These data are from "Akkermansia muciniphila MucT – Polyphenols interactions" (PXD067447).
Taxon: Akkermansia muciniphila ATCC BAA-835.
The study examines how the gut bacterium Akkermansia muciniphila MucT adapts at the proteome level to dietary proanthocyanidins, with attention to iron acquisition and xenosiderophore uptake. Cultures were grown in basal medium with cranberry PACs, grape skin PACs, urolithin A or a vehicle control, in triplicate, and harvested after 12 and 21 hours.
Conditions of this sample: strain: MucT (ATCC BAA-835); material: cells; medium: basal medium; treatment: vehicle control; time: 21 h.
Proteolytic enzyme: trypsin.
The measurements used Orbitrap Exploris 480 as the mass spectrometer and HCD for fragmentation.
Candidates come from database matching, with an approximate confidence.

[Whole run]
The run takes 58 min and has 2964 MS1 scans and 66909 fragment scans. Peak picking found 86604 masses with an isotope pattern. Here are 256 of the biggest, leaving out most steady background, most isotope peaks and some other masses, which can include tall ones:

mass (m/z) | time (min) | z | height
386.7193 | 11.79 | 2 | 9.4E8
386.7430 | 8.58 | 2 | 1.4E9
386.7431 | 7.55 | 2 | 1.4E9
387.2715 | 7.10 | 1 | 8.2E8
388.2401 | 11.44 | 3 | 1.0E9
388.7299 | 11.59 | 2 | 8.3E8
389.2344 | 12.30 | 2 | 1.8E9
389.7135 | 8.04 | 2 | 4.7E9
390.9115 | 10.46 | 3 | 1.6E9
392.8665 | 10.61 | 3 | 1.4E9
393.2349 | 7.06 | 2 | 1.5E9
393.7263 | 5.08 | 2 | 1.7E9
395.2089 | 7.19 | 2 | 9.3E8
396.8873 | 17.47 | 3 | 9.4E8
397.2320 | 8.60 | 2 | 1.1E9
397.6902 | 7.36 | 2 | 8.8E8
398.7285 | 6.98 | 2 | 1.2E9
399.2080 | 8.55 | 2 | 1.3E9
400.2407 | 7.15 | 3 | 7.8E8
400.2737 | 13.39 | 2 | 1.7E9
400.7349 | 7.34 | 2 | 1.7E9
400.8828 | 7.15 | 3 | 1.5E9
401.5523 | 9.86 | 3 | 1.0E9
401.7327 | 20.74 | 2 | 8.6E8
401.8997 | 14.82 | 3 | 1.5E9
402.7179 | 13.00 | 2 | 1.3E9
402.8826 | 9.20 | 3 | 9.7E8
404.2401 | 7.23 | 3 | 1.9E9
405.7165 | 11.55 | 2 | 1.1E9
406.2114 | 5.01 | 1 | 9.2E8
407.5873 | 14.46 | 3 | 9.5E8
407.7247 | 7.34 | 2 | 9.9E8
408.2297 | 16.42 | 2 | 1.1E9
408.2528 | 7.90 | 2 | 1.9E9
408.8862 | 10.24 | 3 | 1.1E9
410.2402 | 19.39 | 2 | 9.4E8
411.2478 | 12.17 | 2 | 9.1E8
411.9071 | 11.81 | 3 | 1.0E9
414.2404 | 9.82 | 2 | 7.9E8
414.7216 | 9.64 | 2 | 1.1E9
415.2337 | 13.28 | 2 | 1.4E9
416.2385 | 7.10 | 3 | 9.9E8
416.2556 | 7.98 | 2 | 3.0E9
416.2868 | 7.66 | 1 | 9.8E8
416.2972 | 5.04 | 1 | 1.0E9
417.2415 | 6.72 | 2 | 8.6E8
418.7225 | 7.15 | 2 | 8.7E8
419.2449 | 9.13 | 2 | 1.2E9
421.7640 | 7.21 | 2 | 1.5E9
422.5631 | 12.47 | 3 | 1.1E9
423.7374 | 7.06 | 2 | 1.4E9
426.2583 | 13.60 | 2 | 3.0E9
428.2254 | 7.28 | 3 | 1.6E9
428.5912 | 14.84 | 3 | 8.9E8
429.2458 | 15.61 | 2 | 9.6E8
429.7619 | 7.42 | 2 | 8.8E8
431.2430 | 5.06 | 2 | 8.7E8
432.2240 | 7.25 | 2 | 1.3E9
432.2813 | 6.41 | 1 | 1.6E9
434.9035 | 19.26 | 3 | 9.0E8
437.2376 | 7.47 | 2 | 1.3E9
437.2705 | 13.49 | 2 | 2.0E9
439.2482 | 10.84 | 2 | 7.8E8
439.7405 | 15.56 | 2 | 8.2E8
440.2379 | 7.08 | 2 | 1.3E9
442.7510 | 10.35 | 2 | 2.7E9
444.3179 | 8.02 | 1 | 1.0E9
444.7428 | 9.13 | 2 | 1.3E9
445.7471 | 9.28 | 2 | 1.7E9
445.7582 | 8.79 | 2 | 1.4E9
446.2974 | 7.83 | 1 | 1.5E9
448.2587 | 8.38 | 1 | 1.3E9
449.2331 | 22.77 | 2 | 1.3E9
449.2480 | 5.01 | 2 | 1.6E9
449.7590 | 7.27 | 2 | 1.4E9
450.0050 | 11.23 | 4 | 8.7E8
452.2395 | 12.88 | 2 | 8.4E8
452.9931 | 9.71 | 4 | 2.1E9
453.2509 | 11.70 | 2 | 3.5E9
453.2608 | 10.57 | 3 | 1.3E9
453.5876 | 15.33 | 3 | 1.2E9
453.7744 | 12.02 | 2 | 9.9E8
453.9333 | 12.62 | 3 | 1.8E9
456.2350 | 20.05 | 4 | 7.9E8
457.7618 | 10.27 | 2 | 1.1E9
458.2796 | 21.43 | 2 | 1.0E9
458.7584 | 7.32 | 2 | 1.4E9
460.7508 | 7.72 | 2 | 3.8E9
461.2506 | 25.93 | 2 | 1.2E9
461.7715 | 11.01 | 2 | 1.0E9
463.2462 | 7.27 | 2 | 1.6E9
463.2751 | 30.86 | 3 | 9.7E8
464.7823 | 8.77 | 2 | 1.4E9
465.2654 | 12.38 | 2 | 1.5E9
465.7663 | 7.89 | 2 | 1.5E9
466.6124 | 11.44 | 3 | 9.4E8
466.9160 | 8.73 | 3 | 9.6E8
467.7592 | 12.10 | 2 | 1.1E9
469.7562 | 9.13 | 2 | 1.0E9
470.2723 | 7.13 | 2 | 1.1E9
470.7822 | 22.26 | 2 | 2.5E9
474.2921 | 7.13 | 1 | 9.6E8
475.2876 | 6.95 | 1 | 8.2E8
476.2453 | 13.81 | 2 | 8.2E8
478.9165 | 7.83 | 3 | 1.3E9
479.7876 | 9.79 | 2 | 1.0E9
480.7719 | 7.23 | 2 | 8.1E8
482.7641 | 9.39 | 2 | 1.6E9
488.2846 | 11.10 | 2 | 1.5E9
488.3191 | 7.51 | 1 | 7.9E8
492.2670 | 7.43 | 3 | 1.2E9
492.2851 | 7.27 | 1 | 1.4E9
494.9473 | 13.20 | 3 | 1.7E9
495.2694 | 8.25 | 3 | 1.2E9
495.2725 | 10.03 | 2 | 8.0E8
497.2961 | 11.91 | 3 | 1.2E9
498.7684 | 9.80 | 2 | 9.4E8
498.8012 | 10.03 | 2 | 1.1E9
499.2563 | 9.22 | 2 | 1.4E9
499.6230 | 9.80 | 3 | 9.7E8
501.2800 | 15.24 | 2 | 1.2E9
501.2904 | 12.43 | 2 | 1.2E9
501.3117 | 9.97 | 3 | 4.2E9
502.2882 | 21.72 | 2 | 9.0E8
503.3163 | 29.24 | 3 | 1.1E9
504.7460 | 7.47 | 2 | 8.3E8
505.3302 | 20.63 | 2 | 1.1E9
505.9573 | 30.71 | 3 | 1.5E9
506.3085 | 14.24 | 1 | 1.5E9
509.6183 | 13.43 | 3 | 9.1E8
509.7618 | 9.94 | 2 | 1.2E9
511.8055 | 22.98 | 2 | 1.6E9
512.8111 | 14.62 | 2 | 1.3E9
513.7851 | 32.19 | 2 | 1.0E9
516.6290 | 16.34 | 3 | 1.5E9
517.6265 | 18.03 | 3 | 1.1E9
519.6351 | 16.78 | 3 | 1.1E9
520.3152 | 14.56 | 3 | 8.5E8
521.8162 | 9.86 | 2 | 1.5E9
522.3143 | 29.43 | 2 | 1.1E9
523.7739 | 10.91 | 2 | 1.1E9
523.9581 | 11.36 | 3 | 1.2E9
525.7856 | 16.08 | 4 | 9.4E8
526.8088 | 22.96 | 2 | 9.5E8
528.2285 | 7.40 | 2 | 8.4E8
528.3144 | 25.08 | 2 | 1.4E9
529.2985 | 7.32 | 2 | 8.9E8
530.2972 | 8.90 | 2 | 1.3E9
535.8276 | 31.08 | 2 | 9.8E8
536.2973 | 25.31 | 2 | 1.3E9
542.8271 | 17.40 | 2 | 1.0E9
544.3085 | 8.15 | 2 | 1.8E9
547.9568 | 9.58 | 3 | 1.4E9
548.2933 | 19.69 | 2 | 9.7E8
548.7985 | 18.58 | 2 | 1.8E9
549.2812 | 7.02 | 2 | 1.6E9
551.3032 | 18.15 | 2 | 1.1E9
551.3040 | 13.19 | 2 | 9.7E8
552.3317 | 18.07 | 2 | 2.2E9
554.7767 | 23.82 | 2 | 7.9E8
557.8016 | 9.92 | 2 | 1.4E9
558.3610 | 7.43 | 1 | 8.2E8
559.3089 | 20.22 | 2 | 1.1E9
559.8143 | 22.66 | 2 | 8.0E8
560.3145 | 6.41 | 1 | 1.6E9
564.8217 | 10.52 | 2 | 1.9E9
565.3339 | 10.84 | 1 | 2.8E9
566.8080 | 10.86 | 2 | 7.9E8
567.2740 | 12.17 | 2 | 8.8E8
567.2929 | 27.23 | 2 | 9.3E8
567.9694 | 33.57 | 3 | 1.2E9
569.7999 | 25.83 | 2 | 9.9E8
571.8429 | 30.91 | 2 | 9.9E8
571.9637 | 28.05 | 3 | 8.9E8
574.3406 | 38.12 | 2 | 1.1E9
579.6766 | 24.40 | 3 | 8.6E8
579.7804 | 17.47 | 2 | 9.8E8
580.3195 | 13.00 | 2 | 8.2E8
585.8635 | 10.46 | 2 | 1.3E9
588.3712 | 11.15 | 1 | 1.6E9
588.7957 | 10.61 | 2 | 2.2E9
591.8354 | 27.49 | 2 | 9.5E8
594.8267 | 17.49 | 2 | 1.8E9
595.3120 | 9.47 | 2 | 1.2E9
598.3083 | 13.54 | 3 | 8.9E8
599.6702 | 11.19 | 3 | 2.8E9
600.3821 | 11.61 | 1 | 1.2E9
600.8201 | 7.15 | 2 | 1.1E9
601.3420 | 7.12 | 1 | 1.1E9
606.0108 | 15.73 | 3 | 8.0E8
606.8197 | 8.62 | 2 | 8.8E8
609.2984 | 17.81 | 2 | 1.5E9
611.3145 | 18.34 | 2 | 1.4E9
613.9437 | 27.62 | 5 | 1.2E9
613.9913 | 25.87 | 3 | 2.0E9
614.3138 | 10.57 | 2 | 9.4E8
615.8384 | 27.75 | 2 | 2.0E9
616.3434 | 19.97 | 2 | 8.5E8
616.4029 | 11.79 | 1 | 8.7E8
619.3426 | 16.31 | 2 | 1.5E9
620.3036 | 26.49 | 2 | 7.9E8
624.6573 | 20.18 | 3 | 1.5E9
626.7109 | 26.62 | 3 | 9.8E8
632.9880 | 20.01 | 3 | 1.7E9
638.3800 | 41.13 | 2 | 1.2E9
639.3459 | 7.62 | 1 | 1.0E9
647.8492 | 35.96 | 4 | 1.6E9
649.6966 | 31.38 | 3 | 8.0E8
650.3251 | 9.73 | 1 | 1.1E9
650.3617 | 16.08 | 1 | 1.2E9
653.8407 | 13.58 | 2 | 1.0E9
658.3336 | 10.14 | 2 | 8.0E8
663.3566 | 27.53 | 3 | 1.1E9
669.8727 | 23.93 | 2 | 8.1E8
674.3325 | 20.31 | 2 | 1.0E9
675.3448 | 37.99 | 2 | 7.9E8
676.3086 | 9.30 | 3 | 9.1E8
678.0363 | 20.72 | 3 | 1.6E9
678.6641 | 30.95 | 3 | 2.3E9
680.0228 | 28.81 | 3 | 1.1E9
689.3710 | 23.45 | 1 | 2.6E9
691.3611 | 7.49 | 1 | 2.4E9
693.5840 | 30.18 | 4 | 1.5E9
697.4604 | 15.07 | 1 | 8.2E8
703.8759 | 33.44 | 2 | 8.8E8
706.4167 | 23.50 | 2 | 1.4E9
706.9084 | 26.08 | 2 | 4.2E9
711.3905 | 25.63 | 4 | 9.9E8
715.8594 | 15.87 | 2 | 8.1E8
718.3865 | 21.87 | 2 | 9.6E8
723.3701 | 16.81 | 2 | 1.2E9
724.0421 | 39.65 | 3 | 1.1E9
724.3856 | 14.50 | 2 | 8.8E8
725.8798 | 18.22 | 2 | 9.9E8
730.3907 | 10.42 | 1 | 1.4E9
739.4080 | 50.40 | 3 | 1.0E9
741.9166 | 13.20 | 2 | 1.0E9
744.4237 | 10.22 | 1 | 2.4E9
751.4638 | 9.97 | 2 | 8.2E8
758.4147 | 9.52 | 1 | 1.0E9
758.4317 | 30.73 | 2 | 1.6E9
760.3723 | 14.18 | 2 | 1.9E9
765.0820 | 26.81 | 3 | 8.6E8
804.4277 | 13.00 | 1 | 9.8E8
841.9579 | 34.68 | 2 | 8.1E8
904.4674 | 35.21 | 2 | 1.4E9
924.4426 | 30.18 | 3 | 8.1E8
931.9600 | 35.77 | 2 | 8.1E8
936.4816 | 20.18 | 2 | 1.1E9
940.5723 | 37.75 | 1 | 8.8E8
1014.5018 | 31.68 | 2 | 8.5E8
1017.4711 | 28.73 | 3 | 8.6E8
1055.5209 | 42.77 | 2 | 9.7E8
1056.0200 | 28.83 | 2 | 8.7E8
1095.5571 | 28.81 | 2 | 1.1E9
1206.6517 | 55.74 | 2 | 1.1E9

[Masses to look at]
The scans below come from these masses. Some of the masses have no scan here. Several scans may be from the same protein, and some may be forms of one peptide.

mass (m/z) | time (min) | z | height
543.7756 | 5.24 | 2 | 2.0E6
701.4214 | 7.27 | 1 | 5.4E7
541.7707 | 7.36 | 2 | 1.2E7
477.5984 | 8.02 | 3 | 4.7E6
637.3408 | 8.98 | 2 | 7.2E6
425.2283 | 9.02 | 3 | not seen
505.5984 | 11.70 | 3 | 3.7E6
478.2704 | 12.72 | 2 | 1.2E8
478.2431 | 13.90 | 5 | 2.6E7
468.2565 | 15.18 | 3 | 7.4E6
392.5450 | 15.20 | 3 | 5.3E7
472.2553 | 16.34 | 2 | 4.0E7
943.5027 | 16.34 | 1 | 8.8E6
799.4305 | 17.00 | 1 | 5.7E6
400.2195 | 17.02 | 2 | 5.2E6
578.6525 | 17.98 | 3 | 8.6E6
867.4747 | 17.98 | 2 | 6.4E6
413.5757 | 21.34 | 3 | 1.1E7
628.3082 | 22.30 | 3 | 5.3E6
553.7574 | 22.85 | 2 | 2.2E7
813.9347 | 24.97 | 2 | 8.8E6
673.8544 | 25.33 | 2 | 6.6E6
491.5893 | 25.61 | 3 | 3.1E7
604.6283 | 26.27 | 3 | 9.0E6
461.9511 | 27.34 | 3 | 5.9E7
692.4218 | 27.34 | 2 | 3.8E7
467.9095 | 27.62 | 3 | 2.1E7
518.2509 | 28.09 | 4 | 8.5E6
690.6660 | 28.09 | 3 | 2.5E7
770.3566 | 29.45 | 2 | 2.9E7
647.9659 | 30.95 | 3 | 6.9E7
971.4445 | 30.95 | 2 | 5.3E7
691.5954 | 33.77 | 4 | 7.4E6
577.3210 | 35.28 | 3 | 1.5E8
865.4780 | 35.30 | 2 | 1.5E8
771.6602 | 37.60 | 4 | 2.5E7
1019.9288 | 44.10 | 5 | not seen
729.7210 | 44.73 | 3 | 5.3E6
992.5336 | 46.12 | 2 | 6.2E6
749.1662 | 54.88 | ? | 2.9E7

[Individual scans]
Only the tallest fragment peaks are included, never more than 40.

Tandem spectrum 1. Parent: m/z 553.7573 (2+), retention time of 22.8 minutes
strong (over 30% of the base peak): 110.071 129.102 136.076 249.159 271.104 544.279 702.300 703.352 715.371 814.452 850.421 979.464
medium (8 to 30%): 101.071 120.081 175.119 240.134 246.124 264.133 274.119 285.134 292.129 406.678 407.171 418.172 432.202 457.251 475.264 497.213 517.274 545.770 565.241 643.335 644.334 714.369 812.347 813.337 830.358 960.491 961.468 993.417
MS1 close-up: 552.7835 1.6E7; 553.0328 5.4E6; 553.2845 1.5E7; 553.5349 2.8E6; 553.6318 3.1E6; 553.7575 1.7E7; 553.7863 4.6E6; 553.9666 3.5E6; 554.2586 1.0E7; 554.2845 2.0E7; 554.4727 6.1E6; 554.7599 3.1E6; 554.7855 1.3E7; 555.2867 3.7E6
Assigned peaks: 271.104 is y2, 418.172 is y3, 565.241 is y4, 702.300 is y5, 830.358 is y6, 993.417 is y7, 497.213 is y7++, 274.119 is y4-H2O++, 812.347 is y6-H2O, 813.337 is y6-NH3, 406.678 is y6-H2O++, 407.171 is y6-NH3++, 249.159 is a2, 432.202 is internal HFF, 101.071 is Imm-Q, 110.071 is Imm-H, 120.081 is Imm-F, 136.076 is Imm-Y
Likeliest peptide: LYQHFFHD (confidence 0.99)
Source protein: a variant or close relative of Multifunctional fusion protein (rho, A0AAP8T940)
Likely also present: KEFWENVR/2 at m/z 554.28, with 175.119 is y1, 517.274 is y4, 703.352 is y5, 850.421 is y6, 979.464 is y7

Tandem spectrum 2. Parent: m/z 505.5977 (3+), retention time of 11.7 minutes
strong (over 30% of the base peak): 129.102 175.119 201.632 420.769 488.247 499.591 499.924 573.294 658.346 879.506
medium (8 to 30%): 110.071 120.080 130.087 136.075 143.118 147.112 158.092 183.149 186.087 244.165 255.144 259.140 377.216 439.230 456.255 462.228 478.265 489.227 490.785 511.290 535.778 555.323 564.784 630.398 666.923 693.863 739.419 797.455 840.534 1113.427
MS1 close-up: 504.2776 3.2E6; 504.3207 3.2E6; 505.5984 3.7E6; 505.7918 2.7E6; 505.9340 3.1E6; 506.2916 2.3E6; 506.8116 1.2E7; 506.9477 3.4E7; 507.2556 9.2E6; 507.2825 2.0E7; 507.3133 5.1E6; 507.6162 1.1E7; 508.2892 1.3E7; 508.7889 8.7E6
Assigned peaks: 175.119 is y1, 573.294 is y9++, 658.346 is y11++, 693.863 is y12++, 158.092 is y1-NH3, 535.778 is y8-H2O++, 564.784 is y9-NH3++, 499.591 is parent-H2O+++, 499.924 is parent-NH3+++, 110.071 is Imm-H, 136.075 is Imm-Y
Likeliest peptide: QAGIGNHETRYLR (confidence 0.90)
Source protein: threonine ammonia-lyase (Amuc_0585, B2UPE5)

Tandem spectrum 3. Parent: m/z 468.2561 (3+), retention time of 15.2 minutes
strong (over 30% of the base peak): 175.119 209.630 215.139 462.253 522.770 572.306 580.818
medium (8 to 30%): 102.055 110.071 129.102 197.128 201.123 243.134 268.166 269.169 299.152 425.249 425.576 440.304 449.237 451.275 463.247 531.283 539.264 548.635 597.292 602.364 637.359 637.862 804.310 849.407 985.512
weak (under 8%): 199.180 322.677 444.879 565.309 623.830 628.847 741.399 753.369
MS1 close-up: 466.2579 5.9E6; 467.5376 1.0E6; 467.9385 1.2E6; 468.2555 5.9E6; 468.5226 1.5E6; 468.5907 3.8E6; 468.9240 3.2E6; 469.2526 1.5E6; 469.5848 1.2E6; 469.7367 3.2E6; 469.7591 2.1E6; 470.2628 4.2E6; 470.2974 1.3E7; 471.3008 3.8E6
Assigned peaks: 175.119 is y1, 209.630 is y3++, 322.677 is y5++, 531.283 is y8++, 580.818 is y9++, 637.359 is y10++, 243.134 is b2, 985.512 is b8, 449.237 is y7-NH3++, 522.770 is y8-NH3++, 572.306 is y9-NH3++, 628.847 is y10-NH3++, 741.399 is b6-H2O, 102.055 is a1, 215.139 is a2, 462.253 is parent-H2O+++, 637.862 is y10++ 13C
Likeliest peptide: ELVFRNPESRR (confidence 0.99)
Source protein: Multifunctional fusion protein (rho, A0AAP8T940)

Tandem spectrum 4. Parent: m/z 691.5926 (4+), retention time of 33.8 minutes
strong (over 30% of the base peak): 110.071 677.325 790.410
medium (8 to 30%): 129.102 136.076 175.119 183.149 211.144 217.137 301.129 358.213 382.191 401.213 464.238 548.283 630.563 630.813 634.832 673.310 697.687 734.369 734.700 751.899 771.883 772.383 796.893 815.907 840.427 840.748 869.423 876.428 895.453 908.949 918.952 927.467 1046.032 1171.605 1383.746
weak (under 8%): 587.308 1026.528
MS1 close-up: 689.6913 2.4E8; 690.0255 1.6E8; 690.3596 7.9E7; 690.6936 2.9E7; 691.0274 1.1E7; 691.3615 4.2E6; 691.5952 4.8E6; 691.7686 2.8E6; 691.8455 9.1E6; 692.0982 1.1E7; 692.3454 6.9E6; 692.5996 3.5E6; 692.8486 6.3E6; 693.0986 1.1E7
Assigned peaks: 175.119 is y1, 401.213 is y3, 548.283 is y4, 677.325 is y5, 790.410 is y6, 927.467 is y7, 464.238 is y7++, 1026.528 is y8, 587.308 is y9++, 1383.746 is y11, 876.428 is y14++, 1046.032 is y17++, 697.687 is y17+++, 630.563 is y20++++, 382.191 is b3, 673.310 is b5, 869.423 is b14++, 918.952 is b15++, 751.899 is y12-H2O++, 217.137 is a2, 183.149 is internal PL-CO, 211.144 is internal PL, 301.129 is internal HY, 358.213 is internal PLF, 110.071 is Imm-H, 136.076 is Imm-Y, 630.813 is y20++++ 13C
Likeliest peptide: MIHYQPELCQHPLFVHIEFPER (confidence 0.99)
Source protein: threonine ammonia-lyase (Amuc_0585, B2UPE5)

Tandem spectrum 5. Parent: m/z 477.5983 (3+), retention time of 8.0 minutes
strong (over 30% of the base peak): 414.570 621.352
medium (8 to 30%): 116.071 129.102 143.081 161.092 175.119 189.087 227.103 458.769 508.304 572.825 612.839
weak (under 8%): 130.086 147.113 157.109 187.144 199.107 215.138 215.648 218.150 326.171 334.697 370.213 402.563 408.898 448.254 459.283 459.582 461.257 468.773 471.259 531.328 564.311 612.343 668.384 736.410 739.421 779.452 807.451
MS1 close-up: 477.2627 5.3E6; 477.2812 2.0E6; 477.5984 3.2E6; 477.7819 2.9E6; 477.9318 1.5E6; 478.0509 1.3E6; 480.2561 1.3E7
Assigned peaks: 175.119 is y1, 215.648 is y3++, 458.769 is y7++, 508.304 is y8++, 572.825 is y9++, 621.352 is y10++, 414.570 is y10+++, 448.254 is y11+++, 189.087 is b2, 157.109 is y1-H2O, 564.311 is y9-NH3++, 612.343 is y10-H2O++, 612.839 is y10-NH3++, 161.092 is a2, 471.259 is parent-H2O+++, 199.107 is internal TP, 227.103 is internal PE, 326.171 is internal PEV
Likeliest peptide: STPEVKQTEVRR picked at isotope +1 (confidence 0.99)
Source protein: threonine ammonia-lyase (Amuc_0585, B2UPE5)

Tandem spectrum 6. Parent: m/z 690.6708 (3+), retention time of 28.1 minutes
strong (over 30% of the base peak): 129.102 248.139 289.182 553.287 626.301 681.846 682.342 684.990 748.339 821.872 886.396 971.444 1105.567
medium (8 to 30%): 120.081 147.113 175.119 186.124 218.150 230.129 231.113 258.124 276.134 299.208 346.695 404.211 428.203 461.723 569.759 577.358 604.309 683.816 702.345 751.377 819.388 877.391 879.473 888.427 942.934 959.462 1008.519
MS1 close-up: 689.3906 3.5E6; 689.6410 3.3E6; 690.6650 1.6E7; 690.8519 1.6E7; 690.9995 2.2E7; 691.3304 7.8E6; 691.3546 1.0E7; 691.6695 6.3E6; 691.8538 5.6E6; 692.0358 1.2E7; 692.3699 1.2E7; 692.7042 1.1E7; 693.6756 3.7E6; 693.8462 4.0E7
Assigned peaks: 175.119 is y1, 577.358 is y4, 289.182 is y4++, 346.695 is y5++, 404.211 is y6++, 461.723 is y7++, 569.759 is y9++, 626.301 is y10++, 683.816 is y11++, 748.339 is y12++, 821.872 is y13++, 886.396 is y14++, 942.934 is y15++, 971.444 is y16++, 186.124 is b2, 299.208 is b3, 819.388 is b7, 877.391 is y14-H2O++, 684.990 is parent-NH3+++, 120.081 is Imm-F
Likeliest peptide: KGIEFEDISEDDDVRFR (confidence 0.90)
Source protein: threonine ammonia-lyase (Amuc_0585, B2UPE5)
Likely also present: QFPEKFAEWAK/2 at m/z 690.85, with 147.113 is y1, 218.150 is y2, 276.134 is b2, 604.309 is y5, 751.377 is y6, 879.473 is y7, 1008.519 is y8, 1105.567 is y9

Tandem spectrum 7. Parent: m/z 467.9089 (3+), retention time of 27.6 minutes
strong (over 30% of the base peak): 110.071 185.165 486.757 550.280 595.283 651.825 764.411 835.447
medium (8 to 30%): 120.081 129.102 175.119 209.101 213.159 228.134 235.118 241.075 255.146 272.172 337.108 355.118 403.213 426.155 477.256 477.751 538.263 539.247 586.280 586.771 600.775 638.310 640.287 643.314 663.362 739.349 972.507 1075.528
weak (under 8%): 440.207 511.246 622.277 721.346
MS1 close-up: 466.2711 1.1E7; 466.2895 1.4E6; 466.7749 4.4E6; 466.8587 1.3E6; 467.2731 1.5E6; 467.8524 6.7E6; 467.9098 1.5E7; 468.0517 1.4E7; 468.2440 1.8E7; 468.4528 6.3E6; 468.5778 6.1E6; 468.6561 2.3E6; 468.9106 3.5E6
Assigned peaks: 175.119 is y1, 272.172 is y2, 403.213 is y3, 550.280 is y4, 663.362 is y5, 764.411 is y6, 835.447 is y7, 972.507 is y8, 486.757 is y8++, 538.263 is y9++, 595.283 is y10++, 651.825 is y11++, 213.159 is b2, 638.310 is b6, 739.349 is b7, 255.146 is y2-NH3, 477.751 is y8-H2O++, 586.280 is y10-H2O++, 586.771 is y10-NH3++, 643.314 is y11-NH3++, 721.346 is b7-H2O, 185.165 is a2, 209.101 is internal HA, 228.134 is internal LN, 241.075 is internal CH, 355.118 is internal NCH, 426.155 is internal NCHA, 110.071 is Imm-H, 120.081 is Imm-F
Likeliest peptide: VLNCHATIFMPR (confidence 0.99)
Source protein: threonine ammonia-lyase (Amuc_0585, B2UPE5)

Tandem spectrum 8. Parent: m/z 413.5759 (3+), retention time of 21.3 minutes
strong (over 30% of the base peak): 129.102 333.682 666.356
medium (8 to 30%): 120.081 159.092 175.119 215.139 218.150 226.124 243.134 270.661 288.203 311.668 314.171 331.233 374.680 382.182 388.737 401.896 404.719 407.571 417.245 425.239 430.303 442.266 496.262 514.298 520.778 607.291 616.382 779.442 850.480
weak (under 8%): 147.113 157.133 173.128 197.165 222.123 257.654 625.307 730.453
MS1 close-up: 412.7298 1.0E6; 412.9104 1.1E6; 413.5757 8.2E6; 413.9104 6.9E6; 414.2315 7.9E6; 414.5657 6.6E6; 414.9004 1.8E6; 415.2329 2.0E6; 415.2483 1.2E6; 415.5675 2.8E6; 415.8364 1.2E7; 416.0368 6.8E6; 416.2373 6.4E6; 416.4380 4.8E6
Assigned peaks: none made
Likeliest peptide: unassigned

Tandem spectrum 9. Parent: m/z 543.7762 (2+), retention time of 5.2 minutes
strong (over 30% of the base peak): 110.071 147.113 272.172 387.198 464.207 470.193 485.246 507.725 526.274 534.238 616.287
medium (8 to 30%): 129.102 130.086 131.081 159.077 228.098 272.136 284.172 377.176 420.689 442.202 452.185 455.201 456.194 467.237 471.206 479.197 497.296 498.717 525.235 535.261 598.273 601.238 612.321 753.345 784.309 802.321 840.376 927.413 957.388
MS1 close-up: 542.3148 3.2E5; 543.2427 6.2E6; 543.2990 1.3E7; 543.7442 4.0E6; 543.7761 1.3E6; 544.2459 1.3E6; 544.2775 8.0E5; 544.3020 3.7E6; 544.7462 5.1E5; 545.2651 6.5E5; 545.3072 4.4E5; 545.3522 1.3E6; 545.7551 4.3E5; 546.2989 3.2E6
Assigned peaks: 147.113 is y1, 497.296 is y4, 612.321 is y5, 129.102 is y1-H2O, 130.086 is y1-NH3, 535.261 is parent-NH3++, 110.071 is Imm-H
Likeliest peptide: NTMKDHGRK (confidence 0.90)
Source protein: Biotin synthase (bioB, B2UNW0)

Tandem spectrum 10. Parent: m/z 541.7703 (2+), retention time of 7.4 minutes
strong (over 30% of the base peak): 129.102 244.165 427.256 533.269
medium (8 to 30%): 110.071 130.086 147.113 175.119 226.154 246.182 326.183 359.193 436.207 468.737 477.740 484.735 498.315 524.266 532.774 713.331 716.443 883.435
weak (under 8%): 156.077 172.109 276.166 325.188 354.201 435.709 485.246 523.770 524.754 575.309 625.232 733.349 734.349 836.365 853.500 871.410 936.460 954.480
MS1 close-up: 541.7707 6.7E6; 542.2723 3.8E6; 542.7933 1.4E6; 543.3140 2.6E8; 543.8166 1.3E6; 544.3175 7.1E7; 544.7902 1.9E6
Assigned peaks: 175.119 is y1, 276.166 is y2, 713.331 is y6, 883.435 is y8, 954.480 is y9, 477.740 is y9++, 936.460 is y9-H2O, 468.737 is y9-H2O++, 172.109 is a2, 110.071 is Imm-H
Likeliest peptide: QAGIGNHETR (confidence 0.99)
Source protein: threonine ammonia-lyase (Amuc_0585, B2UPE5)

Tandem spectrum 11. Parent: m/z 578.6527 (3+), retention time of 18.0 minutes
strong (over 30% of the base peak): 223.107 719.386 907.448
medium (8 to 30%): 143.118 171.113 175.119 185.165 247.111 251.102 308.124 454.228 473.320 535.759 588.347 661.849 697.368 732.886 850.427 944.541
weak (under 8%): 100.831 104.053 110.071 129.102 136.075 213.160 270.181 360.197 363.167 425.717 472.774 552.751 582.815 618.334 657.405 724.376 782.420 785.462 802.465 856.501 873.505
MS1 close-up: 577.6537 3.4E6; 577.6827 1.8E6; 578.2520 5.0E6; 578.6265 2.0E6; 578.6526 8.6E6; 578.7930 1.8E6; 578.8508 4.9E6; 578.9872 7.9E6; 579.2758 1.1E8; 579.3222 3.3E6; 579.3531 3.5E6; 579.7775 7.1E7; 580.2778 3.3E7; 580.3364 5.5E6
Assigned peaks: 175.119 is y1, 657.405 is y7, 785.462 is y8, 856.501 is y9, 582.815 is y12++, 618.334 is y13++, 661.849 is y14++, 697.368 is y15++, 732.886 is y16++, 782.420 is y17++, 171.113 is b2, 270.181 is b3, 143.118 is a2, 110.071 is Imm-H
Likeliest peptide: GIVAASAGNHAQGVALAAR (confidence 0.99)
Source protein: threonine ammonia-lyase (Amuc_0585, B2UPE5)

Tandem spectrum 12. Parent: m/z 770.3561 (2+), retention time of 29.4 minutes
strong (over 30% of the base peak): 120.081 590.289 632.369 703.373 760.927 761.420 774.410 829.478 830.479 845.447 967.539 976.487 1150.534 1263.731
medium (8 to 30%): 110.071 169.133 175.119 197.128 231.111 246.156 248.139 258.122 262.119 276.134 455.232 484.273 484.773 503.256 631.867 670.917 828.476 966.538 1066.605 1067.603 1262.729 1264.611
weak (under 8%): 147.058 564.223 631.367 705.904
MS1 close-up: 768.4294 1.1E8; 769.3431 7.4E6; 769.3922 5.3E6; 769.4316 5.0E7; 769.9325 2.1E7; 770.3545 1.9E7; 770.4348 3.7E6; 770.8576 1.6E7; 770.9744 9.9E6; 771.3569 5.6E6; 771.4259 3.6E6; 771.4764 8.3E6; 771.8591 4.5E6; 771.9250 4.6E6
Assigned peaks: 175.119 is y1, 246.156 is y2, 503.256 is y4, 590.289 is y5, 703.373 is y6, 774.410 is y7, 845.447 is y8, 976.487 is y9, 1150.534 is y10, 276.134 is b3, 564.223 is b5, 258.122 is b3-H2O, 248.139 is a3, 262.119 is internal FN, 120.081 is Imm-F
Likeliest peptide: GAFNC[Propionamide]MAALSQEAR (confidence 0.90)
Source protein: threonine ammonia-lyase (Amuc_0585, B2UPE5)

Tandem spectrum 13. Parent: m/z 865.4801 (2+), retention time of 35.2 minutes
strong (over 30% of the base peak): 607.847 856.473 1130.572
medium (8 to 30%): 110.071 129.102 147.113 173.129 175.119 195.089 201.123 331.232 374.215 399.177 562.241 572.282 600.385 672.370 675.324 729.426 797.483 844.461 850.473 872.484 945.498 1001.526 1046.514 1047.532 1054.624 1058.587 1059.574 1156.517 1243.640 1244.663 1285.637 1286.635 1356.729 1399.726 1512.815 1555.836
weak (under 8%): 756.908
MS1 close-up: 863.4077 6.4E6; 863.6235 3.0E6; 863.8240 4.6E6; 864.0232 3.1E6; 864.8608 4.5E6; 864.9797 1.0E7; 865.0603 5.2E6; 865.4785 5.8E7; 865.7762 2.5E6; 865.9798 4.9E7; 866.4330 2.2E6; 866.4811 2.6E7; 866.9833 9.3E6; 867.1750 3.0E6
Assigned peaks: 175.119 is y1, 374.215 is y3, 600.385 is y5, 729.426 is y6, 945.498 is y8, 1058.587 is y9, 607.847 is y10++, 201.123 is b2, 672.370 is b6, 872.484 is b8, 1001.526 is b9, 1130.572 is b10, 1356.729 is b12, 1555.836 is b14, 1399.726 is y12-NH3, 1512.815 is y13-NH3, 756.908 is y13-NH3++, 173.129 is a2, 856.473 is parent-H2O++
Likeliest peptide: SILSDRLSEEILQAR (confidence 0.99)
Source protein: threonine ammonia-lyase (Amuc_0585, B2UPE5)

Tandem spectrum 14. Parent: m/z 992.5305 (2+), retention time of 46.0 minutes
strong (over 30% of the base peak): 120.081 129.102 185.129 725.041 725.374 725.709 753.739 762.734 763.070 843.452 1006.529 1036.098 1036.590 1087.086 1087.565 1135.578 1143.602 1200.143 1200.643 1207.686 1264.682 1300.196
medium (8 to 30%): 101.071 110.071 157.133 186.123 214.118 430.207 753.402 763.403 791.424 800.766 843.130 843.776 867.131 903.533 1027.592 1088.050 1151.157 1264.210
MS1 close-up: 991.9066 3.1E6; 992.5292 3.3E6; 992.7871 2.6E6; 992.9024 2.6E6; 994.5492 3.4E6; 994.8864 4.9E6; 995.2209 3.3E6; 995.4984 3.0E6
Assigned peaks: 1087.565 is b10, 120.081 is Imm-F
Likeliest peptide: VAAADFVIWNEGPPDLLR picked at isotope +1 (confidence 0.35); else QLERDNAELEKLIQER (confidence 0.15); else anything else (confidence 0.50)
The evidence is split between these peptides.
Source protein: Multifunctional fusion protein (rho, A0AAP8T940), if the peptide is right

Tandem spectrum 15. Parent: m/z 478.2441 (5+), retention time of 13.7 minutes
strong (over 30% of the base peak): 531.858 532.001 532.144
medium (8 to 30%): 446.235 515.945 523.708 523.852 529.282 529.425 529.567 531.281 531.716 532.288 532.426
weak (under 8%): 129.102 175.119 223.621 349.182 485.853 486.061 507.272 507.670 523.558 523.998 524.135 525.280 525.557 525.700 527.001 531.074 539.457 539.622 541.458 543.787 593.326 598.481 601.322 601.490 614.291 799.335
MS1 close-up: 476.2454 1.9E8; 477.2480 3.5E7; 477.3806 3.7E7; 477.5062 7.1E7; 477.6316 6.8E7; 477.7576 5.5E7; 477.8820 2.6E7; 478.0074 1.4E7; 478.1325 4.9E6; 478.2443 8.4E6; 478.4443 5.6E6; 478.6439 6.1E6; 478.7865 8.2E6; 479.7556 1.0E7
Assigned peaks: none made
Likeliest peptide: unassigned

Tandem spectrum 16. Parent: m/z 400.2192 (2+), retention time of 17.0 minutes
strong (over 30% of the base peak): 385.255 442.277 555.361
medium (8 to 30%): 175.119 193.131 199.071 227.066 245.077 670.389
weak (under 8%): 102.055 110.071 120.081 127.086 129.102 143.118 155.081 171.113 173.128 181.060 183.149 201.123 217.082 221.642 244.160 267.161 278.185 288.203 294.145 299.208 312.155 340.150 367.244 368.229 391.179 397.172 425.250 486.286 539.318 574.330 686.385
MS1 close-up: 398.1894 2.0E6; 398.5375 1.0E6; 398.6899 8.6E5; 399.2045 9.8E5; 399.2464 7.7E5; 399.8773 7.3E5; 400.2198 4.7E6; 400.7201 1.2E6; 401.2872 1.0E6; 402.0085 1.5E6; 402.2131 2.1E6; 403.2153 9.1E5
Assigned peaks: 175.119 is y1, 288.203 is y2, 385.255 is y3, 442.277 is y4, 221.642 is y4++, 555.361 is y5, 278.185 is y5++, 670.389 is y6, 245.077 is b2, 367.244 is y3-H2O, 368.229 is y3-NH3, 425.250 is y4-NH3, 227.066 is b2-H2O, 340.150 is b3-H2O, 397.172 is b4-H2O, 102.055 is a1, 217.082 is a2, 127.086 is internal GP-CO, 143.118 is internal LG-CO, 155.081 is internal GP, 171.113 is internal LG
Likeliest peptide: EDLGPIR (confidence 0.99)
Source protein: threonine ammonia-lyase (Amuc_0585, B2UPE5)

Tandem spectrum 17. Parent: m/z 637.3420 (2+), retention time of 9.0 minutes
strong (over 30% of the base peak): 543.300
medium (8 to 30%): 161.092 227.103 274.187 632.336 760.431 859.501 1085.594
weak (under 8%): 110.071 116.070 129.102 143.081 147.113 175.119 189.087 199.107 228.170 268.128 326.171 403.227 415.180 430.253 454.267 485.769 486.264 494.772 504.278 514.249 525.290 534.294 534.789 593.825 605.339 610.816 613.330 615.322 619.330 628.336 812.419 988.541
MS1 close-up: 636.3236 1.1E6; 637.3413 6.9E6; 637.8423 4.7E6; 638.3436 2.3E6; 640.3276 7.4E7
Assigned peaks: 175.119 is y1, 274.187 is y2, 403.227 is y3, 504.278 is y4, 632.336 is y5, 760.431 is y6, 859.501 is y7, 430.253 is y7++, 988.541 is y8, 494.772 is y8++, 1085.594 is y9, 543.300 is y9++, 593.825 is y10++, 189.087 is b2, 415.180 is b4, 514.249 is b5, 486.264 is y4-H2O, 485.769 is y8-H2O++, 534.294 is y9-H2O++, 534.789 is y9-NH3++, 268.128 is b3-H2O, 161.092 is a2, 628.336 is parent-H2O++, 199.107 is internal TP, 227.103 is internal PE, 228.170 is internal VK, 326.171 is internal PEV, 454.267 is internal PEVK
Likeliest peptide: STPEVKQTEVR (confidence 0.99)
Source protein: threonine ammonia-lyase (Amuc_0585, B2UPE5)

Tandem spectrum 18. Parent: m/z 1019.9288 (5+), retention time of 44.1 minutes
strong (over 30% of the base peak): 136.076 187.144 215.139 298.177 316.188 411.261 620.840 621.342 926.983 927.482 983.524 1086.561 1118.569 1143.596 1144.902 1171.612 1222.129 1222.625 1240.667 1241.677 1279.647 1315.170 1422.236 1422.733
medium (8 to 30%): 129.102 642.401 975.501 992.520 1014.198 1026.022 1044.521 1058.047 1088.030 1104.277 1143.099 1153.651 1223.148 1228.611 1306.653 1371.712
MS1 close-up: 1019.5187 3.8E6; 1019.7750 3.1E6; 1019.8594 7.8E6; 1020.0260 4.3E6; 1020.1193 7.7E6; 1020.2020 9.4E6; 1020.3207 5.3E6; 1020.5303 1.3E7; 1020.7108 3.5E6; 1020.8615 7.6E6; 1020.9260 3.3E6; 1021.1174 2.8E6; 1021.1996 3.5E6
Assigned peaks: none made
Likeliest peptide: not identified

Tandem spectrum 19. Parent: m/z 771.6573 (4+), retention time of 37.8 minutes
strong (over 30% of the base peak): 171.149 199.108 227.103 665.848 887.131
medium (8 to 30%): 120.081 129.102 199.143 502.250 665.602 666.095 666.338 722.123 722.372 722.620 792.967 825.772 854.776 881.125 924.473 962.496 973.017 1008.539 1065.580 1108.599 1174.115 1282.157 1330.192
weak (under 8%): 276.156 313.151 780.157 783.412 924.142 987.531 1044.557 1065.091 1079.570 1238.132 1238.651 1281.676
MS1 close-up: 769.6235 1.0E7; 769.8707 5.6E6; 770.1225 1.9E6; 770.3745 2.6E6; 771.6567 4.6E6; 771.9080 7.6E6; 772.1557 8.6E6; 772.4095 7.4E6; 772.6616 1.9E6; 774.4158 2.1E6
Assigned peaks: 276.156 is y2, 502.250 is y4, 973.017 is y16++, 1008.539 is y17++, 1065.091 is y18++, 1108.599 is y19++, 1174.115 is y20++, 1238.132 is y22++, 825.772 is y22+++, 1281.676 is y23++, 854.776 is y23+++, 1330.192 is y24++, 887.131 is y24+++, 962.496 is y26+++, 722.123 is y26++++, 199.143 is b2, 666.338 is b7, 129.102 is y1-H2O, 171.149 is a2, 199.108 is internal PE-CO, 227.103 is internal PE, 313.151 is internal PSGA, 120.081 is Imm-F, 722.372 is y26++++ 13C, 722.620 is y26++++ 13C2
Likeliest peptide: VVPEPSGAMSLAGFLKQWNRGEVKPEEK (confidence 0.90)
Source protein: threonine ammonia-lyase (Amuc_0585, B2UPE5)

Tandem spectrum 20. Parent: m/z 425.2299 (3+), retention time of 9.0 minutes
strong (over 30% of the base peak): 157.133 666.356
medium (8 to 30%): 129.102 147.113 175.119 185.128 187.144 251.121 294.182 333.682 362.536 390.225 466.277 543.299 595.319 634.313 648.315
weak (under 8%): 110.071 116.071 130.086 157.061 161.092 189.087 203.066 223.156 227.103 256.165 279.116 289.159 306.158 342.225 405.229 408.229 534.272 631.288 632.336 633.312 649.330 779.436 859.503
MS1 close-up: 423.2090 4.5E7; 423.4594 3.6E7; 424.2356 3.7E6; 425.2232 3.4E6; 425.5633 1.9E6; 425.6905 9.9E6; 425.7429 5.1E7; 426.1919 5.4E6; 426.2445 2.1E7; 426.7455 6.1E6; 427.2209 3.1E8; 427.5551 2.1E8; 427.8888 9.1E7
Same neutral mass as scan 17, at another charge and at about the same time. Shared peaks include scan 17's b2, y1, y5, y7 and y9++.
Assigned peaks: 175.119 is y1, 632.336 is y5, 859.503 is y7, 543.299 is y9++, 362.536 is y9+++, 189.087 is b2, 161.092 is a2
Likeliest peptide: STPEVKQTEVR (confidence 0.90)
Source protein: threonine ammonia-lyase (Amuc_0585, B2UPE5)
Likely also present: ALAEYKR/2 at m/z 425.74, with 185.128 is b2, 256.165 is b3, 466.277 is y3, 595.319 is y4, 666.356 is y5, 779.436 is y6

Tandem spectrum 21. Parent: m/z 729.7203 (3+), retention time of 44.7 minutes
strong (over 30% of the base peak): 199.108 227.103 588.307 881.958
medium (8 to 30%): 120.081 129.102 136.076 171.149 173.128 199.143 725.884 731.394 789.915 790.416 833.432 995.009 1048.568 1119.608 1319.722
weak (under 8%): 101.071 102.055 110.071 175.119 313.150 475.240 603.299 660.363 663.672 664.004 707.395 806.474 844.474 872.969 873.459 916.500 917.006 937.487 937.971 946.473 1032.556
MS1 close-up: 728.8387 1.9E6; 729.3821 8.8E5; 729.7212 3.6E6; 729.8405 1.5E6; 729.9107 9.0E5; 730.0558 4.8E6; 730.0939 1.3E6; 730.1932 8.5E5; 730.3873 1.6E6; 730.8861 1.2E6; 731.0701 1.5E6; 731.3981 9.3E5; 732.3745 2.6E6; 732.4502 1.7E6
Compared with scan 19, the neutral mass is about 896.46 Da lighter. Shared peaks include scan 19's b2. Moved by the same mass, divided by the ion's charge: scan 19's y19++ to 660.363 (y11++ here), y20++ to 725.884 (y12++ here), y22++ to 789.915 (y14++ here), y23++ to 833.432 (y15++ here), y24++ to 881.958 (y16++ here).
Assigned peaks: 175.119 is y1, 475.240 is y3, 603.299 is y4, 731.394 is y5, 844.474 is y6, 1048.568 is y8, 1119.608 is y9, 1319.722 is y11, 660.363 is y11++, 725.884 is y12++, 789.915 is y14++, 833.432 is y15++, 881.958 is y16++, 946.473 is y17++, 995.009 is y18++, 663.672 is y18+++, 199.143 is b2, 937.971 is y17-NH3++, 171.149 is a2, 199.108 is internal PE-CO, 227.103 is internal PE, 313.150 is internal PSGA, 101.071 is Imm-Q, 102.055 is Imm-E, 120.081 is Imm-F, 664.004 is y18+++ 13C, 790.416 is y14++ 13C
Likeliest peptide: VVPEPSGAMSLAGFLKQWNR (confidence 0.99)
Source protein: threonine ammonia-lyase (Amuc_0585, B2UPE5)

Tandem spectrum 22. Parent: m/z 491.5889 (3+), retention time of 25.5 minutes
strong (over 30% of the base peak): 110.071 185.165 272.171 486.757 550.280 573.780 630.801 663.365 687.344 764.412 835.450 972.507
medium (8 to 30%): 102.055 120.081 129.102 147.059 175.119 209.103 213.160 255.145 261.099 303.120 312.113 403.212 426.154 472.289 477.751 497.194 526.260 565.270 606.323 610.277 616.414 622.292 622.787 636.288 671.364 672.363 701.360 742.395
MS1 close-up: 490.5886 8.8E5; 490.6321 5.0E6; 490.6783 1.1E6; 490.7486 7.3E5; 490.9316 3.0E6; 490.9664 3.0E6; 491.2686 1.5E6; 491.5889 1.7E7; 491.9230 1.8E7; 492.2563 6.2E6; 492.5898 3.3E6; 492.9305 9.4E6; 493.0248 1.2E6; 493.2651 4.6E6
Relative to scan 7, the neutral mass is about 71.04 Da heavier. Recurring here: scan 7's y2, y3, y4, y5, y6, y7, y8 and y8++. Moved by the same mass, divided by the ion's charge: scan 7's y9++ to 573.780, y10++ to 630.801, y11++ to 687.344.
Assigned peaks: 175.119 is y1, 272.171 is y2, 403.212 is y3, 550.280 is y4, 663.365 is y5, 764.412 is y6, 835.450 is y7, 972.507 is y8, 486.757 is y8++, 573.780 is y9++, 630.801 is y10++, 687.344 is y11++, 213.160 is b2, 255.145 is y2-NH3, 477.751 is y8-H2O++, 565.270 is y9-NH3++, 622.292 is y10-NH3++, 185.165 is a2, 209.103 is internal HA, 312.113 is internal C[Propionamide]H, 426.154 is internal NC[Propionamide]H, 497.194 is internal NC[Propionamide]HA, 110.071 is Imm-H, 120.081 is Imm-F
Likeliest peptide: VLNC[Propionamide]HATIFMPR (confidence 0.90)
Source protein: threonine ammonia-lyase (Amuc_0585, B2UPE5)

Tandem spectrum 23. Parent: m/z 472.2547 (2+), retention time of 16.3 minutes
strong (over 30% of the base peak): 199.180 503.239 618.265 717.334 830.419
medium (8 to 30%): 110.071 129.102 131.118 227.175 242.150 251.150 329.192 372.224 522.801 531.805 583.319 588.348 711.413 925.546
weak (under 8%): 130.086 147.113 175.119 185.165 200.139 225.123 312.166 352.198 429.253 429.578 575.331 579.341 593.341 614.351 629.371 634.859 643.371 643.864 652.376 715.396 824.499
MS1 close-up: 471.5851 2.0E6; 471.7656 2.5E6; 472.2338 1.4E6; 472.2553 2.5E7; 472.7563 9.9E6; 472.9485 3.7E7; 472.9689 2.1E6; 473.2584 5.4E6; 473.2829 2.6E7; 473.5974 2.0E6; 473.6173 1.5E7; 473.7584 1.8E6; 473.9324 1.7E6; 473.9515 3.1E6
Assigned peaks: 175.119 is y1, 329.192 is y3, 717.334 is y7, 830.419 is y8, 227.175 is b2, 312.166 is y3-NH3, 199.180 is a2
Likeliest peptide: LLMEAGGPR (confidence 0.98)
Source protein: a variant or close relative of Multifunctional fusion protein (rho, A0AAP8T940)
Likely also present: LQLHTIKPNPGAK/3 at m/z 472.95, with 147.113 is y1, 242.150 is b2, 372.224 is y4, 583.319 is y6, 593.341 is b5, 711.413 is y7, 824.499 is y8, 925.546 is y9

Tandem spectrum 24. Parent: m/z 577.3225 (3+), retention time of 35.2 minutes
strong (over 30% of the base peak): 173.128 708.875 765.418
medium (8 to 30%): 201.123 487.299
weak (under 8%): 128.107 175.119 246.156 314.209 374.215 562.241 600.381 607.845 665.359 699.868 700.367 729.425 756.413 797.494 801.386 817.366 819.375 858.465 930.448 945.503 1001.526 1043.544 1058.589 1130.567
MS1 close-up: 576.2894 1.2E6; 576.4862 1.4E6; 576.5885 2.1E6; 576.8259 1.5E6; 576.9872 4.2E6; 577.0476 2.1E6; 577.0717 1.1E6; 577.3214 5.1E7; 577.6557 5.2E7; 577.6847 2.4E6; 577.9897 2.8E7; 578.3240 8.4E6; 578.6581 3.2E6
The same neutral mass as scan 13, in a different charge state and at about the same time. Recurring here: that scan's b10, y1, y3, y5, y6, y8, y9 and y10++.
Assigned peaks: 175.119 is y1, 246.156 is y2, 374.215 is y3, 487.299 is y4, 600.381 is y5, 729.425 is y6, 858.465 is y7, 945.503 is y8, 1058.589 is y9, 607.845 is y10++, 665.359 is y11++, 708.875 is y12++, 765.418 is y13++, 201.123 is b2, 314.209 is b3, 1001.526 is b9, 1130.567 is b10, 699.868 is y12-H2O++, 700.367 is y12-NH3++, 756.413 is y13-H2O++, 173.128 is a2
Likeliest peptide: SILSDRLSEEILQAR (confidence 0.99)
Source protein: threonine ammonia-lyase (Amuc_0585, B2UPE5)

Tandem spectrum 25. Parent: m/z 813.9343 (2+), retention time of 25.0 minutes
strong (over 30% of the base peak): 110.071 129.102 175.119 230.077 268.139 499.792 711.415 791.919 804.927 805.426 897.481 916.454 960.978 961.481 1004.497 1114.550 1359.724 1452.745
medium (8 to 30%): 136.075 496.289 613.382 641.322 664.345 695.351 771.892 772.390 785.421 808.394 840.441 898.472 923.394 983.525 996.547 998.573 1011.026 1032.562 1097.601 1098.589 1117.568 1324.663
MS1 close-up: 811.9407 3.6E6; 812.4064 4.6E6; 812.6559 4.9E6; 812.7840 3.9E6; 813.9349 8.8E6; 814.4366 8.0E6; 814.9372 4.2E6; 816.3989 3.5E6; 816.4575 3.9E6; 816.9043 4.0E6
Assigned peaks: 175.119 is y1, 711.415 is y6, 897.481 is y8, 996.547 is y9, 1097.601 is y10, 1359.724 is y12, 268.139 is b2, 916.454 is b8, 1114.550 is b10, 1452.745 is b13, 496.289 is y4-NH3, 804.927 is parent-H2O++, 805.426 is parent-NH3++, 136.075 is Imm-Y
Likeliest peptide: [Gln->pyro-Glu]-QRVYTVGEPTPLQR (confidence 0.99)
Source protein: threonine ammonia-lyase (Amuc_0585, B2UPE5)

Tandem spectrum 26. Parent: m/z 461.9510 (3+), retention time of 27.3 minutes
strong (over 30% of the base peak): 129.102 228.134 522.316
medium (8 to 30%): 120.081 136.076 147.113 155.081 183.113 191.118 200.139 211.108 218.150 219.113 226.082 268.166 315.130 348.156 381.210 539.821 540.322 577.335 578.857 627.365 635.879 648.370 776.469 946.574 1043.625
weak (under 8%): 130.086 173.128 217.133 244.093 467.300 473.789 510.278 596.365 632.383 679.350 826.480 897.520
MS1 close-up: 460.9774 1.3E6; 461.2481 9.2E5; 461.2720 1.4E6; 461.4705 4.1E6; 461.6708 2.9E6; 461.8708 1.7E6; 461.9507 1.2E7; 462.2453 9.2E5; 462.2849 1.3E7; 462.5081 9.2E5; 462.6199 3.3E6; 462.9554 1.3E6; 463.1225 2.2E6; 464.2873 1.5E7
Assigned peaks: 147.113 is y1, 218.150 is y2, 381.210 is y3, 577.335 is y5, 648.370 is y6, 776.469 is y7, 946.574 is y9, 473.789 is y9++, 1043.625 is y10, 522.316 is y10++, 578.857 is y11++, 635.879 is y12++, 228.134 is b2, 129.102 is y1-H2O, 130.086 is y1-NH3, 627.365 is y12-NH3++, 211.108 is b2-NH3, 200.139 is a2, 155.081 is internal PG, 268.166 is internal LPG, 467.300 is internal PGIKA, 136.076 is Imm-Y
Likeliest peptide: LNLPGIKAPVYAK (confidence 0.99)
Source protein: threonine ammonia-lyase (Amuc_0585, B2UPE5)

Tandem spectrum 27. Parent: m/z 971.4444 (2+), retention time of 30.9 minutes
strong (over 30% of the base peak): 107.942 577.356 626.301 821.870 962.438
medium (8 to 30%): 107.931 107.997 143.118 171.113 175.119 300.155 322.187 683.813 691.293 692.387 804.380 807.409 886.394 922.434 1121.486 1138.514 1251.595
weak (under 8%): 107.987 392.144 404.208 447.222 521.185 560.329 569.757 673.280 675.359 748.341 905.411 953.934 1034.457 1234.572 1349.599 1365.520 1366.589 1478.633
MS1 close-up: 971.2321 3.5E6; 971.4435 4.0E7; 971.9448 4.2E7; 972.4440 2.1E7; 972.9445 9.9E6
Against scan 6, this peptide measures about 128.12 Da lighter. Recurring here: that scan's y1, y4, y9++, y10++, y11++, y12++, y13++ and y14++.
Assigned peaks: 175.119 is y1, 322.187 is y2, 577.356 is y4, 692.387 is y5, 807.409 is y6, 922.434 is y7, 1138.514 is y9, 569.757 is y9++, 1251.595 is y10, 626.301 is y10++, 683.813 is y11++, 748.341 is y12++, 821.870 is y13++, 886.394 is y14++, 171.113 is b2, 300.155 is b3, 447.222 is b4, 691.293 is b6, 804.380 is b7, 1365.520 is b12, 560.329 is y4-NH3, 675.359 is y5-NH3, 905.411 is y7-NH3, 1034.457 is y8-NH3, 1121.486 is y9-NH3, 1234.572 is y10-NH3, 1349.599 is y11-NH3, 1478.633 is y12-NH3, 673.280 is b6-H2O, 143.118 is a2, 962.438 is parent-H2O++, 392.144 is internal FED, 521.185 is internal EFED
Likeliest peptide: GIEFEDISEDDDVRFR (confidence 0.99)
Source protein: threonine ammonia-lyase (Amuc_0585, B2UPE5)

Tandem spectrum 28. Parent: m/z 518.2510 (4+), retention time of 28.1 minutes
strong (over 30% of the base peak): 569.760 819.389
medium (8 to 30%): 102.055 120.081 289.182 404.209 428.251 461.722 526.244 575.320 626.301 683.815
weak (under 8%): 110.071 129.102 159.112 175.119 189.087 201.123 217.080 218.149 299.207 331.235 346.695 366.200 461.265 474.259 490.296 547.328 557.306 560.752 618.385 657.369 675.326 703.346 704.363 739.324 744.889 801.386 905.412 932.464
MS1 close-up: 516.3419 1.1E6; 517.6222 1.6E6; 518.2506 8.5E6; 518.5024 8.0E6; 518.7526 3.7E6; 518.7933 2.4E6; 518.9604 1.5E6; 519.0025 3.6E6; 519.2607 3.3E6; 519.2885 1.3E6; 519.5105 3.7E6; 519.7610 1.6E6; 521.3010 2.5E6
The same neutral mass as scan 6, in a different charge state and at about the same time. The peaks in common include that scan's y1, y4++, y5++, y6++, y7++, y9++, y10++ and y11++.
Assigned peaks: 175.119 is y1, 289.182 is y4++, 346.695 is y5++, 404.209 is y6++, 461.722 is y7++, 526.244 is y8++, 569.760 is y9++, 626.301 is y10++, 683.815 is y11++, 299.207 is b3, 428.251 is b4, 575.320 is b5, 704.363 is b6, 819.389 is b7, 932.464 is b8, 461.265 is y3-NH3, 905.412 is y7-NH3, 560.752 is y9-H2O++, 739.324 is y12-H2O++, 557.306 is b5-H2O, 547.328 is a5, 189.087 is internal SE-CO, 201.123 is internal IS, 217.080 is internal SE, 102.055 is Imm-E, 120.081 is Imm-F
Likeliest peptide: KGIEFEDISEDDDVRFR (confidence 0.99)
Source protein: threonine ammonia-lyase (Amuc_0585, B2UPE5)

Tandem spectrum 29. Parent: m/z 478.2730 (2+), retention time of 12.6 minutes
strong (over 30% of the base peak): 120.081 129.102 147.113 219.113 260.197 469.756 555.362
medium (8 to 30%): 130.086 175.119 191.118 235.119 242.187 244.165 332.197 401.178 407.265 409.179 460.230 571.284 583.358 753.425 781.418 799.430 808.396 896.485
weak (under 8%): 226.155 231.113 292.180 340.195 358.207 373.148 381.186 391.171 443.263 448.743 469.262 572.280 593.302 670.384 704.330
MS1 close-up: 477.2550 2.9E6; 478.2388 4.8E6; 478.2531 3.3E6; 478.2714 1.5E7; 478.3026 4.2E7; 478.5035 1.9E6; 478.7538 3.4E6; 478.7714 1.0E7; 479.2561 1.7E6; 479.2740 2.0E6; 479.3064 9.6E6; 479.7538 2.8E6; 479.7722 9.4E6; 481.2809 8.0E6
Compared with scan 16, the neutral mass is about 156.11 Da heavier. The peaks in common include that scan's y1, y5 and y6. Moved by the same mass: scan 16's b2 to 401.178 (b3 here).
Assigned peaks: 175.119 is y1, 555.362 is y5, 670.384 is y6, 799.430 is y7, 401.178 is b3, 571.284 is b5, 781.418 is b7, 753.425 is a7, 469.262 is parent-H2O++, 469.756 is parent-NH3++
Likeliest peptide: REDLGPIR (confidence 0.90)
Source protein: threonine ammonia-lyase (Amuc_0585, B2UPE5)

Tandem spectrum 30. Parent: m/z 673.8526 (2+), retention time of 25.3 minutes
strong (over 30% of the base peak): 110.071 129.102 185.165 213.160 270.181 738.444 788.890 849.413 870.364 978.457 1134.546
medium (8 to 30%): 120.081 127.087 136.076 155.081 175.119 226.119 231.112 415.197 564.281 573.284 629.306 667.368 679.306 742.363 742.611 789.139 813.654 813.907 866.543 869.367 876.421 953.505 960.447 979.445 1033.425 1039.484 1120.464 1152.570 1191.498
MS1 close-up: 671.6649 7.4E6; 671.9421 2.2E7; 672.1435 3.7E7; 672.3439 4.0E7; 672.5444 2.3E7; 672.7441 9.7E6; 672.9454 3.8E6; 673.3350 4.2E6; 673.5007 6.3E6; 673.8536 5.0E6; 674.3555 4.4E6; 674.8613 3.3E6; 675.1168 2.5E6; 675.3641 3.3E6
Assigned peaks: 564.281 is y5, 679.306 is y6, 849.413 is y8, 978.457 is y9, 1134.546 is y11, 213.160 is b2, 270.181 is b3, 129.102 is y1-H2O, 960.447 is y9-H2O, 185.165 is a2
Likeliest peptide: VIGVEGIDQASMK (confidence 0.99)
Source protein: threonine ammonia-lyase (Amuc_0585, B2UPE5)

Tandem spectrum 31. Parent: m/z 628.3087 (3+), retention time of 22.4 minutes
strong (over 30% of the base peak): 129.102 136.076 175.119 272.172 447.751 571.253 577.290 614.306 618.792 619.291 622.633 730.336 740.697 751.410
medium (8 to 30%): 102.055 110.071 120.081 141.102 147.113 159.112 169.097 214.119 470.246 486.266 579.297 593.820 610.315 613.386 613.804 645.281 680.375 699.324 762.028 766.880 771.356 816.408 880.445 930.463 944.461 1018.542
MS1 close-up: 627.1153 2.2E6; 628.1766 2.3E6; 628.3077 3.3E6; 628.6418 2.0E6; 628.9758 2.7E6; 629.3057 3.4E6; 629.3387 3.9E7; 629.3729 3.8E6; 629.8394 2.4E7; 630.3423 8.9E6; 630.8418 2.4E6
Assigned peaks: 175.119 is y1, 470.246 is y7++, 577.290 is y9++, 699.324 is y11++, 486.266 is b4, 730.336 is b6, 622.633 is parent-NH3+++, 102.055 is Imm-E, 136.076 is Imm-Y
Likeliest peptide: RLTDEDVDRLC[Propionamide]ASYR (confidence 0.35); else anything else (confidence 0.65)
Source protein: Biotin synthase (bioB, B2UNW0), if the peptide is right

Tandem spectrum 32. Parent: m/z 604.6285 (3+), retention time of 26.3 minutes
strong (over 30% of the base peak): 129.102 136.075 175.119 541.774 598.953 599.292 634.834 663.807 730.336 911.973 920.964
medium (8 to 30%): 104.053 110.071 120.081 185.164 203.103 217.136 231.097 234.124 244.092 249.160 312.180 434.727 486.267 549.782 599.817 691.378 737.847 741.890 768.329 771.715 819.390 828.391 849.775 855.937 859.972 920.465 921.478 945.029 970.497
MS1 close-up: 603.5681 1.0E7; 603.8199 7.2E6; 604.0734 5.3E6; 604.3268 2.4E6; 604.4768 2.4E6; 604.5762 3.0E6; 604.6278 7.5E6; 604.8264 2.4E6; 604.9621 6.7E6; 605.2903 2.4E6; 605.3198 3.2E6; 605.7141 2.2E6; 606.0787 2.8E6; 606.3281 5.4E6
Assigned peaks: 175.119 is y1, 434.727 is y7++, 541.774 is y9++, 599.292 is y10++, 663.807 is y11++, 828.391 is y14++, 486.267 is b4, 730.336 is b6, 737.847 is b13++, 819.390 is b14++, 598.953 is parent-NH3+++, 136.075 is Imm-Y
Likeliest peptide: RLTDEDVDRLCASYR (confidence 0.99)
Source protein: Biotin synthase (bioB, B2UNW0)

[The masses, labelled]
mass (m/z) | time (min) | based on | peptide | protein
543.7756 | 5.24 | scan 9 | NTMKDHGRK | bioB
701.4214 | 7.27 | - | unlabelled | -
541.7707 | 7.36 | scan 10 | QAGIGNHETR | threonine ammonia-lyase (B2UPE5)
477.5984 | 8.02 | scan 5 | STPEVKQTEVRR picked at isotope +1 | threonine ammonia-lyase (B2UPE5)
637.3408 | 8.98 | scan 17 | STPEVKQTEVR | threonine ammonia-lyase (B2UPE5)
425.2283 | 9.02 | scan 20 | STPEVKQTEVR | threonine ammonia-lyase (B2UPE5)
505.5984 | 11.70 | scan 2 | QAGIGNHETRYLR | threonine ammonia-lyase (B2UPE5)
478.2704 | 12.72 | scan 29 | REDLGPIR | threonine ammonia-lyase (B2UPE5)
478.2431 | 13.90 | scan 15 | unlabelled | -
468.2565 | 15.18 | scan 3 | ELVFRNPESRR | rho
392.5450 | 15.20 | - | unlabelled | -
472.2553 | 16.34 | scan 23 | LLMEAGGPR | a variant or close relative of rho
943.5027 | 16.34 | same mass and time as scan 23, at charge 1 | LLMEAGGPR | a variant or close relative of rho
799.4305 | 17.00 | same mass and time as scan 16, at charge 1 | EDLGPIR | threonine ammonia-lyase (B2UPE5)
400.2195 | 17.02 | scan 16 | EDLGPIR | threonine ammonia-lyase (B2UPE5)
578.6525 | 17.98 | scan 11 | GIVAASAGNHAQGVALAAR | threonine ammonia-lyase (B2UPE5)
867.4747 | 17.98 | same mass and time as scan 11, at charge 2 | GIVAASAGNHAQGVALAAR | threonine ammonia-lyase (B2UPE5)
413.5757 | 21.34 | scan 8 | unlabelled | -
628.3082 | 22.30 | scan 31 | RLTDEDVDRLC[Propionamide]ASYR (only a guess) | bioB, if the peptide is right
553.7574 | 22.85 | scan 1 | LYQHFFHD | a variant or close relative of rho
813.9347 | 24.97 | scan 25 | [Gln->pyro-Glu]-QRVYTVGEPTPLQR | threonine ammonia-lyase (B2UPE5)
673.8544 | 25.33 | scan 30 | VIGVEGIDQASMK | threonine ammonia-lyase (B2UPE5)
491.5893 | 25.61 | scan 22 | VLNC[Propionamide]HATIFMPR | threonine ammonia-lyase (B2UPE5)
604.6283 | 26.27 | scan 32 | RLTDEDVDRLCASYR | bioB
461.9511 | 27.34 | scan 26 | LNLPGIKAPVYAK | threonine ammonia-lyase (B2UPE5)
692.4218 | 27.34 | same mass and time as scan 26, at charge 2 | LNLPGIKAPVYAK | threonine ammonia-lyase (B2UPE5)
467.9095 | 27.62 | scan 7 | VLNCHATIFMPR | threonine ammonia-lyase (B2UPE5)
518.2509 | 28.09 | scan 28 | KGIEFEDISEDDDVRFR | threonine ammonia-lyase (B2UPE5)
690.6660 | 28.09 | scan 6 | KGIEFEDISEDDDVRFR | threonine ammonia-lyase (B2UPE5)
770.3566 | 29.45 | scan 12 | GAFNC[Propionamide]MAALSQEAR | threonine ammonia-lyase (B2UPE5)
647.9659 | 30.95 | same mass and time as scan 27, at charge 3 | GIEFEDISEDDDVRFR | threonine ammonia-lyase (B2UPE5)
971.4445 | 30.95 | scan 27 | GIEFEDISEDDDVRFR | threonine ammonia-lyase (B2UPE5)
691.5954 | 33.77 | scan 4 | MIHYQPELCQHPLFVHIEFPER | threonine ammonia-lyase (B2UPE5)
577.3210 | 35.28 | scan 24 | SILSDRLSEEILQAR | threonine ammonia-lyase (B2UPE5)
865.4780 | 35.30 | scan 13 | SILSDRLSEEILQAR | threonine ammonia-lyase (B2UPE5)
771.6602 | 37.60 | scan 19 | VVPEPSGAMSLAGFLKQWNRGEVKPEEK | threonine ammonia-lyase (B2UPE5)
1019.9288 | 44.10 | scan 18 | unlabelled | -
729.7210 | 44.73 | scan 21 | VVPEPSGAMSLAGFLKQWNR | threonine ammonia-lyase (B2UPE5)
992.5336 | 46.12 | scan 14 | VAAADFVIWNEGPPDLLR picked at isotope +1 (only a guess) | rho, if the peptide is right
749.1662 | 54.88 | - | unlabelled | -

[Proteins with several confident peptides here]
- Scans 1, 3 and 23: 3 peptides of Multifunctional fusion protein (rho, A0AAP8T940) or of its close relatives. Scan 14 may belong here too.
- Scans 2, 4, 5, 6, 7, 10, 11, 12, 13, 16, 17, 19, 20, 21, 22, 24, 25, 26, 27, 28, 29 and 30: 18 peptides of threonine ammonia-lyase (Amuc_0585, B2UPE5). These scans cover residues 21-70, 76-89, 92-134, 224-236, 298-325, 346-358 and 417-455 of its 538 residues.
- Scans 9 and 32: 2 peptides of Biotin synthase (bioB, B2UNW0). These scans cover residues 113-127 and 274-282 of its 321 residues. Scan 31 may belong here too.